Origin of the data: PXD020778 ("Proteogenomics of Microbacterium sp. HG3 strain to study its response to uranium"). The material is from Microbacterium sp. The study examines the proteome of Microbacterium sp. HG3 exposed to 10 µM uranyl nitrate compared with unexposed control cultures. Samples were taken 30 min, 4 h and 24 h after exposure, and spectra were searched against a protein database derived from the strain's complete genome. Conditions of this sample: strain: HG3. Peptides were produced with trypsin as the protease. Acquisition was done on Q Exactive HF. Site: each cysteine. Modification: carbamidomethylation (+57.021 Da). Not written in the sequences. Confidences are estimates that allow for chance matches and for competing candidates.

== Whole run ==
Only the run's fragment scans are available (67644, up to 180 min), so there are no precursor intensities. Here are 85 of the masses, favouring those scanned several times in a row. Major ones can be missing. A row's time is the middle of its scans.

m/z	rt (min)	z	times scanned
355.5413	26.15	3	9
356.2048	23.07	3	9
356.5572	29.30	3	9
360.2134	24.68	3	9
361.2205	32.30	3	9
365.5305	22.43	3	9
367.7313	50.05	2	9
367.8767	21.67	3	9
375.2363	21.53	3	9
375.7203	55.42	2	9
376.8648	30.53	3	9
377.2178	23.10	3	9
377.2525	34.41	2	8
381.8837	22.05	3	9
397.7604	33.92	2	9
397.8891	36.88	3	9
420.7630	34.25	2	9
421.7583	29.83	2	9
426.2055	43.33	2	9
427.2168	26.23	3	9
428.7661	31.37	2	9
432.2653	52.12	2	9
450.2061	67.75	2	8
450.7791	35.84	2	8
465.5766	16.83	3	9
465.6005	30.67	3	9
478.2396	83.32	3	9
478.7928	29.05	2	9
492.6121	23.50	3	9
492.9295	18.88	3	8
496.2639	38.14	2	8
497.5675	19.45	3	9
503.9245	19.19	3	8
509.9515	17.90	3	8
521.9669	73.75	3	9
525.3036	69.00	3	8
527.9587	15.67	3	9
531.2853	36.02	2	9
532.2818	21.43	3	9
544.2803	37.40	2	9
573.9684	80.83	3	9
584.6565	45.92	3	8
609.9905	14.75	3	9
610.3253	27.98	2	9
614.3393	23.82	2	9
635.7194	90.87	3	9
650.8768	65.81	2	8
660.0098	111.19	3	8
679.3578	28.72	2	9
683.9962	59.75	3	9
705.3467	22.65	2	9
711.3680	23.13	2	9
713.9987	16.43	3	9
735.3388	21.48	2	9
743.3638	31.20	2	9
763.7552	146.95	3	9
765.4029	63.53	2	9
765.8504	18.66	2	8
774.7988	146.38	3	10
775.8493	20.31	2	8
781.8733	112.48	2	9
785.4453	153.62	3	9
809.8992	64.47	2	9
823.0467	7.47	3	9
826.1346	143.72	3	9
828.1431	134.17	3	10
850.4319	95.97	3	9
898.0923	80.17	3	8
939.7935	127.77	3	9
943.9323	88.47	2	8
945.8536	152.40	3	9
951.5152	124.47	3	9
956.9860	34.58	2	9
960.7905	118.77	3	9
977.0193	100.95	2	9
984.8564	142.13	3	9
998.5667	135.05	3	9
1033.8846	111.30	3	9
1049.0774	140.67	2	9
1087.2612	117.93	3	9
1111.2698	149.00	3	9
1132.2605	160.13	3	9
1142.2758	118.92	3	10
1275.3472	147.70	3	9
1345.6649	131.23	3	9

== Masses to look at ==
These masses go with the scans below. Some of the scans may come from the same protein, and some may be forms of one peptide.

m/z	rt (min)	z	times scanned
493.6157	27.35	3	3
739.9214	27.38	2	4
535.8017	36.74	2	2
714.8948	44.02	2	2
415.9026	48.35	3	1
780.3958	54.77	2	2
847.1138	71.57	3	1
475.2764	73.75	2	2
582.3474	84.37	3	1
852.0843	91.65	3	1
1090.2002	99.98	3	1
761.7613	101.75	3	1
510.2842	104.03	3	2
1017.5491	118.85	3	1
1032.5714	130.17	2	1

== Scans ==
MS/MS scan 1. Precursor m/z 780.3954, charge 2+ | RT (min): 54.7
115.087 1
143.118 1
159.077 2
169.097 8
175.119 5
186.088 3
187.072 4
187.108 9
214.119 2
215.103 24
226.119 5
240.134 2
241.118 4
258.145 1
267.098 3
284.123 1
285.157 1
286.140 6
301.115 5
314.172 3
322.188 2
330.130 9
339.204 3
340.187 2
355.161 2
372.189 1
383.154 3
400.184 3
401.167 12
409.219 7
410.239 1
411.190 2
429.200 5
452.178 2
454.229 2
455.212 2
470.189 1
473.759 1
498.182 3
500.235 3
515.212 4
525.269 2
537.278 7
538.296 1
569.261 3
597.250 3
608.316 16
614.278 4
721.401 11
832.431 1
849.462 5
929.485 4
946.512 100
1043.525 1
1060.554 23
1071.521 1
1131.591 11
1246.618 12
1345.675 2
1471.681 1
Peak annotations: 175.12 -> y(1), 322.19 -> y(2), 409.22 -> y(3), 537.28 -> y(4), 608.32 -> y(5), 721.40 -> y(6), 849.46 -> y(7), 946.51 -> y(8), 473.76 -> y(8)++, 1060.55 -> y(9), 1131.59 -> y(10), 1246.62 -> y(11), 215.10 -> b(2), 314.17 -> b(3), 429.20 -> b(4), 500.24 -> b(5), 614.28 -> b(6), 832.43 -> y(7)-NH3, 929.49 -> y(8)-NH3, 1043.53 -> y(9)-NH3, 411.19 -> b(4)-H2O, 597.25 -> b(6)-NH3, 187.11 -> a(2), 159.08 -> internal-DA-CO, 186.09 -> internal-AN, 187.07 -> internal-DA, 226.12 -> internal-PQ, 286.14 -> internal-VDA, 301.12 -> internal-DAN, 330.13 -> internal-DVD, 339.20 -> internal-PQL, 400.18 -> internal-VDAN, 401.17 -> internal-DVDA, 410.24 -> internal-PQLA, 538.30 -> internal-PQLAQ
Match: VDVDANPQLAQSFR (confident)
Protein: Tetratricopeptide repeat protein (NMQ05_09540, A0ACD4B1L1, Microbacterium maritypicum)

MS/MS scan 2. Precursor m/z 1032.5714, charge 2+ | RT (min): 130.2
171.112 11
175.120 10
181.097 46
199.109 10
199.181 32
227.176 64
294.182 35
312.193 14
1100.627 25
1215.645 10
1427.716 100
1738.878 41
Peak annotations: 175.12 -> y(1), 1100.63 -> y(9), 1215.65 -> y(10), 1427.72 -> y(12), 1738.88 -> y(15), 227.18 -> b(2), 199.18 -> a(2), 171.11 -> internal-PT-CO, 181.10 -> internal-PT-H2O, 199.11 -> internal-PT, 294.18 -> internal-PTL-H2O, 312.19 -> internal-PTL
Match: ILVPTLPDDAAELELWLR (fairly confident)

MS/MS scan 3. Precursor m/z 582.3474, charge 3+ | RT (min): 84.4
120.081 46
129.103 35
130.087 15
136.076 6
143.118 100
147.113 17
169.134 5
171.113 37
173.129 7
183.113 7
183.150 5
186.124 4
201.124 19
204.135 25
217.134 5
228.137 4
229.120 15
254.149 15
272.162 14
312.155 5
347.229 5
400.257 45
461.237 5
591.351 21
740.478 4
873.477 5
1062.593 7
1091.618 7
Peak annotations: 147.11 -> y(1), 204.14 -> y(2), 400.26 -> y(4), 740.48 -> y(7), 1091.62 -> y(10), 171.11 -> b(2), 129.10 -> y(1)-H2O, 130.09 -> y(1)-NH3, 186.12 -> y(2)-H2O, 143.12 -> a(2), 173.13 -> internal-LS-CO, 183.11 -> internal-LS-H2O, 201.12 -> internal-LS, 228.14 -> internal-VQ, 254.15 -> internal-PVG, 272.16 -> internal-LSA
Match: AVLSALVHDVQVLPVGK (fairly confident)

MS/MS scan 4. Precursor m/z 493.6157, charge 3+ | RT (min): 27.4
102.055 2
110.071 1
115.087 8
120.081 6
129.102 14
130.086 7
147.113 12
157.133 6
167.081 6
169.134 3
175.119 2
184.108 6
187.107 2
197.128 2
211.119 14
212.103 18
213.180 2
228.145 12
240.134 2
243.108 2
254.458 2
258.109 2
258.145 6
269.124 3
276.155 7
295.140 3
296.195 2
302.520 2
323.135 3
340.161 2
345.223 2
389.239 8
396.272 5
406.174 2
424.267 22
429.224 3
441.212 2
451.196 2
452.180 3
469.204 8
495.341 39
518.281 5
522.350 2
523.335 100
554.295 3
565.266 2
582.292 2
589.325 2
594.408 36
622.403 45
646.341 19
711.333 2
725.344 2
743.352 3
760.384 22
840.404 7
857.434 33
Peak annotations: 147.11 -> y(1), 276.16 -> y(2), 389.24 -> y(3), 518.28 -> y(4), 646.34 -> y(6), 760.38 -> y(7), 857.43 -> y(8), 429.22 -> y(8)++, 228.15 -> b(2), 424.27 -> b(4), 523.34 -> b(5), 622.40 -> b(6), 129.10 -> y(1)-H2O, 130.09 -> y(1)-NH3, 258.15 -> y(2)-H2O, 743.35 -> y(7)-NH3, 840.40 -> y(8)-NH3, 211.12 -> b(2)-NH3, 396.27 -> a(4), 495.34 -> a(5), 594.41 -> a(6), 169.13 -> internal-PV-CO, 184.11 -> internal-PN-CO, 197.13 -> internal-PV, 212.10 -> internal-PN, 243.11 -> internal-NGA, 258.11 -> internal-GAE, 269.12 -> internal-PNG, 296.20 -> internal-PVV, 340.16 -> internal-PNGA, 469.20 -> internal-PNGAE, 582.29 -> internal-PNGAEL, 102.06 -> immonium E
Match: ARPVVVPNGAELEK (confident)

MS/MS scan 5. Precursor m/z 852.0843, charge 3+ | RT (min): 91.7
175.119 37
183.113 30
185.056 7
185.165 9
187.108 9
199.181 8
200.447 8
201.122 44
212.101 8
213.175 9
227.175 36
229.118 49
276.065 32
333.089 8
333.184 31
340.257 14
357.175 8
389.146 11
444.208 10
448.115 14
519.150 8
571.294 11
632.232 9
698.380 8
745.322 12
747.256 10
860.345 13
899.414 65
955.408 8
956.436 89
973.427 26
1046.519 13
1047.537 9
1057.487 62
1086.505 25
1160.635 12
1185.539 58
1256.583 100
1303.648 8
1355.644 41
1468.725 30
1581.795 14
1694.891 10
Peak annotations: 175.12 -> y(1), 333.18 -> y(3), 571.29 -> y(5), 899.41 -> y(8), 956.44 -> y(9), 1057.49 -> y(10), 1185.54 -> y(11), 1256.58 -> y(12), 1355.64 -> y(13), 1468.73 -> y(14), 1581.80 -> y(15), 1694.89 -> y(16), 229.12 -> b(2), 389.15 -> b(3), 747.26 -> b(7), 860.35 -> b(8), 973.43 -> b(9), 1086.51 -> b(10), 955.41 -> b(9)-H2O, 201.12 -> a(2), 199.18 -> internal-IL-CO, 227.18 -> internal-IL, 276.07 -> internal-DC, 340.26 -> internal-ILL, 357.18 -> internal-GDAI, 448.12 -> internal-DCDG
Match: LDCDGDAILLLVAQTGPACHTGTR (confident)
Protein: Phosphoribosyl-AMP cyclohydrolase (hisI, A0AAJ5VE94, Microbacterium maritypicum)

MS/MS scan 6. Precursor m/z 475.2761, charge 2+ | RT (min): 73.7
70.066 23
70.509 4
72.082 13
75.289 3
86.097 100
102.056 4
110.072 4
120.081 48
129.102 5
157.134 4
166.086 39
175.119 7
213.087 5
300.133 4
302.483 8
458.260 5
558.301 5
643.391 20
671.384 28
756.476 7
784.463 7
Peak annotations: 166.09 -> y(1), 558.30 -> b(5), 671.38 -> b(6), 784.46 -> b(7), 643.39 -> a(6), 756.48 -> a(7), 86.10 -> immonium L/I, 120.08 -> immonium F
Match: NRLSSLLF (fairly confident)
Protein: Tetratricopeptide repeat protein (NMQ05_09540, A0ACD4B1L1, Microbacterium maritypicum)

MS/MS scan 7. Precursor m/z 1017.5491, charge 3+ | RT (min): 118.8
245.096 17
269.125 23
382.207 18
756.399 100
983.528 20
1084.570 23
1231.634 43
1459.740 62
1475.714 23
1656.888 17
Peak annotations: 756.40 -> y(6), 983.53 -> y(9), 1084.57 -> y(10), 1231.63 -> y(11), 1459.74 -> y(13), 269.13 -> b(3)-H2O, 382.21 -> b(4)-H2O, 245.10 -> internal-PM[Oxidation]
Match: AQSIPM[Oxidation]VVALIAGQPVPMFTGAVPEQQVR (tentative)
Protein: Tetratricopeptide repeat protein (NMQ05_09540, A0ACD4B1L1, Microbacterium maritypicum), if the peptide is right

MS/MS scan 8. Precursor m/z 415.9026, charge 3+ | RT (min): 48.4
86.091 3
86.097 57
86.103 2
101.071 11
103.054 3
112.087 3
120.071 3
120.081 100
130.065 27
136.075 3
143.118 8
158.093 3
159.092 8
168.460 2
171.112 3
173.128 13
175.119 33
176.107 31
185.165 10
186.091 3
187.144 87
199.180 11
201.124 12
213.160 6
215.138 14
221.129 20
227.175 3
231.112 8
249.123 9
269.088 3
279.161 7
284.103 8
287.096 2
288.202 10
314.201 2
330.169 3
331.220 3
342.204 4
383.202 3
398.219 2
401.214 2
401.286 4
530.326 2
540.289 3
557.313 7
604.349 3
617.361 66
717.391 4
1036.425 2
Peak annotations: 175.12 -> y(1), 331.22 -> y(2), 557.31 -> y(4), 279.16 -> y(4)++, 249.12 -> b(2), 158.09 -> y(1)-NH3, 540.29 -> y(4)-NH3, 231.11 -> b(2)-H2O, 221.13 -> a(2), 342.20 -> internal-LLD, 383.20 -> internal-PER, 86.10 -> immonium L/I, 112.09 -> immonium R-NH3, 120.08 -> immonium F
Match: FTVLLDPERR (fairly confident)
Protein: DNA/RNA non-specific endonuclease (NMQ05_15400, A0ACD4B4K1, Microbacterium maritypicum)

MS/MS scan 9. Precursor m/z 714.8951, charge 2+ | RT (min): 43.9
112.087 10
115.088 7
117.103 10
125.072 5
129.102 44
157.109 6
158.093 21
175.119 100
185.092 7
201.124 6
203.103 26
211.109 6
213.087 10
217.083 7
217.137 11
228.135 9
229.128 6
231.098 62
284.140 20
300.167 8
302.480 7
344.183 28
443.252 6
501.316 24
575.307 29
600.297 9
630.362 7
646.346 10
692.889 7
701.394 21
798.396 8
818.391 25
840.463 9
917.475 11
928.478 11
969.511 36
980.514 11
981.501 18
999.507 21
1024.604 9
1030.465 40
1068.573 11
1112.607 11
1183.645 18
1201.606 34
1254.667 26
Peak annotations: 175.12 -> y(1), 501.32 -> y(5), 630.36 -> y(6), 701.39 -> y(7), 231.10 -> b(2), 344.18 -> b(3), 443.25 -> b(4), 928.48 -> b(8), 999.51 -> b(9), 1112.61 -> b(10), 1183.65 -> b(11), 1254.67 -> b(12), 157.11 -> y(1)-H2O, 158.09 -> y(1)-NH3, 229.13 -> y(2)-NH3, 300.17 -> y(3)-NH3, 840.46 -> y(8)-NH3, 969.51 -> y(9)-NH3, 1068.57 -> y(10)-NH3, 213.09 -> b(2)-H2O, 981.50 -> b(9)-H2O, 203.10 -> a(2), 112.09 -> immonium R-NH3
Match: TELVERAEAIAAR (confident)
Probably co-isolated: LDDKGAPTVTIPDGDAPTETK (3+, m/z 714.36): 575.31 -> y(5), 600.30 -> b(6), 646.35 -> y(6), 798.40 -> b(8), 818.39 -> y(8), 1030.47 -> y(10)

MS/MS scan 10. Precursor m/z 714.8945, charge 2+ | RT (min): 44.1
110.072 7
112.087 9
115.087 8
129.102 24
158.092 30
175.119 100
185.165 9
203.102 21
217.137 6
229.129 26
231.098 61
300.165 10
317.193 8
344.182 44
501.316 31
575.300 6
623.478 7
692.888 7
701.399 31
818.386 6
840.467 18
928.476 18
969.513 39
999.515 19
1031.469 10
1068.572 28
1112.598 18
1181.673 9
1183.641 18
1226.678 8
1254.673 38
Same precursor as scan 9 and at about the same time. Recurring here: that scan's b(8), b(9), b(10), b(11), b(12), y(1), y(5) and y(7).
Peak annotations: 175.12 -> y(1), 317.19 -> y(3), 501.32 -> y(5), 701.40 -> y(7), 231.10 -> b(2), 344.18 -> b(3), 928.48 -> b(8), 999.52 -> b(9), 1112.60 -> b(10), 1183.64 -> b(11), 1254.67 -> b(12), 158.09 -> y(1)-NH3, 229.13 -> y(2)-NH3, 300.17 -> y(3)-NH3, 840.47 -> y(8)-NH3, 969.51 -> y(9)-NH3, 1068.57 -> y(10)-NH3, 1181.67 -> y(11)-NH3, 203.10 -> a(2), 1226.68 -> a(12), 112.09 -> immonium R-NH3
Match: TELVERAEAIAAR (confident)

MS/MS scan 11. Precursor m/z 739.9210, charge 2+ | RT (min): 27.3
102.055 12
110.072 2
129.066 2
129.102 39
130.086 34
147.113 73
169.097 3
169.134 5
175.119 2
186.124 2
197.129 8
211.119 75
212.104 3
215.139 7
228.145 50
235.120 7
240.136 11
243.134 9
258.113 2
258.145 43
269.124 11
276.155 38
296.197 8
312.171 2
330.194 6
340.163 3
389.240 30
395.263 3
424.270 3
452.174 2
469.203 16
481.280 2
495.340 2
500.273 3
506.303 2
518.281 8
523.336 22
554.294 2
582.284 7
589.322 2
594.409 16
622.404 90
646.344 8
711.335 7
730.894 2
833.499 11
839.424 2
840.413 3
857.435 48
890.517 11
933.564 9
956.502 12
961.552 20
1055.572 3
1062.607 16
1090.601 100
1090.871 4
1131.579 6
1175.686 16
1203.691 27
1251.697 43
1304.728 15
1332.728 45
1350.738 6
Same neutral mass as scan 4, in a different charge state and at about the same time. Shared peaks include that scan's b(5), b(6), y(1), y(2), y(3), y(4), y(6) and y(8).
Peak annotations: 147.11 -> y(1), 276.16 -> y(2), 389.24 -> y(3), 518.28 -> y(4), 589.32 -> y(5), 646.34 -> y(6), 857.44 -> y(8), 956.50 -> y(9), 1055.57 -> y(10), 1251.70 -> y(12), 228.15 -> b(2), 424.27 -> b(4), 523.34 -> b(5), 622.40 -> b(6), 833.50 -> b(8), 890.52 -> b(9), 961.55 -> b(10), 481.28 -> b(10)++, 1090.60 -> b(11), 1203.69 -> b(12), 1332.73 -> b(13), 129.10 -> y(1)-H2O, 130.09 -> y(1)-NH3, 258.15 -> y(2)-H2O, 500.27 -> y(4)-H2O, 839.42 -> y(8)-H2O, 840.41 -> y(8)-NH3, 211.12 -> b(2)-NH3, 506.30 -> b(5)-NH3, 495.34 -> a(5), 594.41 -> a(6), 933.56 -> a(10), 1062.61 -> a(11), 1175.69 -> a(12), 1304.73 -> a(13), 129.07 -> internal-GA, 169.13 -> internal-PV-CO, 197.13 -> internal-PV, 212.10 -> internal-PN, 215.14 -> internal-EL-CO, 243.13 -> internal-EL, 269.12 -> internal-PNG, 296.20 -> internal-PVV, 340.16 -> internal-PNGA, 395.26 -> internal-PVVV, 469.20 -> internal-PNGAE, 582.28 -> internal-PNGAEL, 102.06 -> immonium E
Match: ARPVVVPNGAELEK (confident)

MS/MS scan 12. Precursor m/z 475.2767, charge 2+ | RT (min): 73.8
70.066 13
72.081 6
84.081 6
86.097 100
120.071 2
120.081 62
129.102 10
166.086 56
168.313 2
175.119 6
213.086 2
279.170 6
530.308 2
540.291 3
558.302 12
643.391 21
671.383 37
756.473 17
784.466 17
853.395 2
The same precursor as scan 6 and at about the same time. The peaks in common include that scan's b(5), b(6), b(7) and y(1).
Peak annotations: 166.09 -> y(1), 279.17 -> y(2), 558.30 -> b(5), 671.38 -> b(6), 784.47 -> b(7), 540.29 -> b(5)-H2O, 530.31 -> a(5), 643.39 -> a(6), 756.47 -> a(7), 86.10 -> immonium L/I, 120.08 -> immonium F
Match: NRLSSLLF (fairly confident)
Protein: Tetratricopeptide repeat protein (NMQ05_09540, A0ACD4B1L1, Microbacterium maritypicum)

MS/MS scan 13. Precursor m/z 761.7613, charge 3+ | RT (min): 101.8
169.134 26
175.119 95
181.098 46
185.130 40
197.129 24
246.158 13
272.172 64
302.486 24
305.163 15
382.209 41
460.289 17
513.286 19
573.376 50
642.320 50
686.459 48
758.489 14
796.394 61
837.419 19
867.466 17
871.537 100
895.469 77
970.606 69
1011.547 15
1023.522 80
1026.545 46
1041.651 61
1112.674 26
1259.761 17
Peak annotations: 175.12 -> y(1), 246.16 -> y(2), 460.29 -> y(4), 573.38 -> y(5), 686.46 -> y(6), 871.54 -> y(8), 970.61 -> y(9), 1041.65 -> y(10), 1112.67 -> y(11), 1259.76 -> y(12), 513.29 -> b(4), 642.32 -> b(5), 796.39 -> b(7), 895.47 -> b(8), 1023.52 -> b(9), 867.47 -> a(8), 185.13 -> internal-AI, 382.21 -> internal-PGVQ
Match: RLQDEPGVQFAAVNAIITLAR with an M+1 precursor (confident)

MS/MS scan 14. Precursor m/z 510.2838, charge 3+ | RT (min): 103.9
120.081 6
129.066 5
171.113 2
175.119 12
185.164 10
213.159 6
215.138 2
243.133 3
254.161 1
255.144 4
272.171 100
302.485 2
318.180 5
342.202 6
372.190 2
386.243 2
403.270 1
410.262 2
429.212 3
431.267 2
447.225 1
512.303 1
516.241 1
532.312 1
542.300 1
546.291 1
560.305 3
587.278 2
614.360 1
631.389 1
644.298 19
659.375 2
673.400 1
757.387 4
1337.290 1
Peak annotations: 175.12 -> y(1), 272.17 -> y(2), 516.24 -> y(4), 587.28 -> y(5), 644.30 -> y(6), 757.39 -> y(7), 213.16 -> b(2), 342.20 -> b(3), 659.38 -> b(6), 254.16 -> y(2)-H2O, 255.14 -> y(2)-NH3, 185.16 -> a(2), 129.07 -> internal-GA, 171.11 -> internal-GL, 215.14 -> internal-EL-CO, 243.13 -> internal-EL, 318.18 -> internal-LFG, 431.27 -> internal-LFGL, 447.23 -> internal-ELFG, 120.08 -> immonium F
Match: LVELFGLIGAEDPR (confident)
Protein: Tetratricopeptide repeat protein (NMQ05_09540, A0ACD4B1L1, Microbacterium maritypicum)

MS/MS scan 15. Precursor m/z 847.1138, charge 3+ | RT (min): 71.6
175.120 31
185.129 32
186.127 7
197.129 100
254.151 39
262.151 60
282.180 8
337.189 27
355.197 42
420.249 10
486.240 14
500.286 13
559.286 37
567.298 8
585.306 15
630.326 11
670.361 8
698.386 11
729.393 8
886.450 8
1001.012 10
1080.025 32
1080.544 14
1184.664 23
Peak annotations: 175.12 -> y(1), 262.15 -> y(2), 559.29 -> y(5), 630.33 -> y(6), 729.39 -> y(7), 1001.01 -> y(19)++, 185.13 -> b(2), 282.18 -> b(3), 670.36 -> b(7), 197.13 -> internal-PV, 254.15 -> internal-PVG, 355.20 -> internal-PVGT, 486.24 -> internal-PVGTM, 585.31 -> internal-PVGTMV
Match: AIPVGTMVLVDGDRGTVEVAPAESR (fairly confident)

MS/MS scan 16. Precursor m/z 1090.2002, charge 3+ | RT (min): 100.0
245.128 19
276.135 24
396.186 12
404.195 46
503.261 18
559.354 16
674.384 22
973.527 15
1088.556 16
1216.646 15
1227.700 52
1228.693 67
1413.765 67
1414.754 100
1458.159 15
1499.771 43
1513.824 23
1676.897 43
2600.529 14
Peak annotations: 559.35 -> y(5), 674.38 -> y(6), 973.53 -> y(9), 1088.56 -> y(10), 1216.65 -> y(11), 1499.77 -> y(14)
Match: VTSGSPFAYYHLGMAWPADKDAIDDIISAR with an M+1 precursor (tentative)

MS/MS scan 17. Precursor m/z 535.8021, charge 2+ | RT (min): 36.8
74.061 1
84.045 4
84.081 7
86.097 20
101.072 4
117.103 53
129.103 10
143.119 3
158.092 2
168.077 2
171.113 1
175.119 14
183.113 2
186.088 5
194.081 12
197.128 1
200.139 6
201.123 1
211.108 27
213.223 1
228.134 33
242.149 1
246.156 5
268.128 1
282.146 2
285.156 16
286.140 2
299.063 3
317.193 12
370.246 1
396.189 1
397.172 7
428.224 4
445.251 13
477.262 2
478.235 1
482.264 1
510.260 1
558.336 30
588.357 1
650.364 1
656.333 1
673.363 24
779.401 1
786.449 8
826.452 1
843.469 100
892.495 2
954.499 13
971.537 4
Peak annotations: 175.12 -> y(1), 246.16 -> y(2), 317.19 -> y(3), 445.25 -> y(4), 558.34 -> y(5), 673.36 -> y(6), 786.45 -> y(7), 843.47 -> y(8), 228.13 -> b(2), 285.16 -> b(3), 158.09 -> y(1)-NH3, 428.22 -> y(4)-NH3, 656.33 -> y(6)-NH3, 954.50 -> y(9)-NH3, 477.26 -> y(9)-H2O++, 211.11 -> b(2)-NH3, 268.13 -> b(3)-NH3, 200.14 -> a(2), 143.12 -> internal-GL-CO, 171.11 -> internal-GL, 186.09 -> internal-QG, 242.15 -> internal-LQ, 286.14 -> internal-GLD, 84.05 -> immonium Q-NH3, 86.10 -> immonium L/I, 101.07 -> immonium Q
Match: VQGLDLQAAR (confident)
Protein: Tetratricopeptide repeat protein (NMQ05_09540, A0ACD4B1L1, Microbacterium maritypicum)

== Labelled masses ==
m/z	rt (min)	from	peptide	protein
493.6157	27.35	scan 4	ARPVVVPNGAELEK	-
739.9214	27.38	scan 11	ARPVVVPNGAELEK	-
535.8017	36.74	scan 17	VQGLDLQAAR	Tetratricopeptide repeat protein (A0ACD4B1L1)
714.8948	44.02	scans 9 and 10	TELVERAEAIAAR	-
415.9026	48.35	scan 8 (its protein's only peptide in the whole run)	FTVLLDPERR	DNA/RNA non-specific endonuclease (A0ACD4B4K1) (rests on one peptide)
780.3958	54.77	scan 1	VDVDANPQLAQSFR	Tetratricopeptide repeat protein (A0ACD4B1L1)
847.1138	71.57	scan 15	AIPVGTMVLVDGDRGTVEVAPAESR	-
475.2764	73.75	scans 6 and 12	NRLSSLLF	Tetratricopeptide repeat protein (A0ACD4B1L1)
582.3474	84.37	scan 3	AVLSALVHDVQVLPVGK	-
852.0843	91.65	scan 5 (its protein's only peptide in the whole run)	LDCDGDAILLLVAQTGPACHTGTR	hisI (rests on one peptide)
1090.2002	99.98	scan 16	VTSGSPFAYYHLGMAWPADKDAIDDIISAR with an M+1 precursor (uncertain)	-
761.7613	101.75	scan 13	RLQDEPGVQFAAVNAIITLAR with an M+1 precursor	-
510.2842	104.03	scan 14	LVELFGLIGAEDPR	Tetratricopeptide repeat protein (A0ACD4B1L1)
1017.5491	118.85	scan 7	AQSIPM[Oxidation]VVALIAGQPVPMFTGAVPEQQVR (uncertain)	Tetratricopeptide repeat protein (A0ACD4B1L1), if the peptide is right
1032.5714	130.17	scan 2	ILVPTLPDDAAELELWLR	-

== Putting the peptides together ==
- Scans 1, 6, 12, 14 and 17: 4 peptides of Tetratricopeptide repeat protein (NMQ05_09540, A0ACD4B1L1, Microbacterium maritypicum). These scans cover residues 93-106, 220-229, 281-294 and 300-307 of its 307 residues. Scan 7 may belong here too.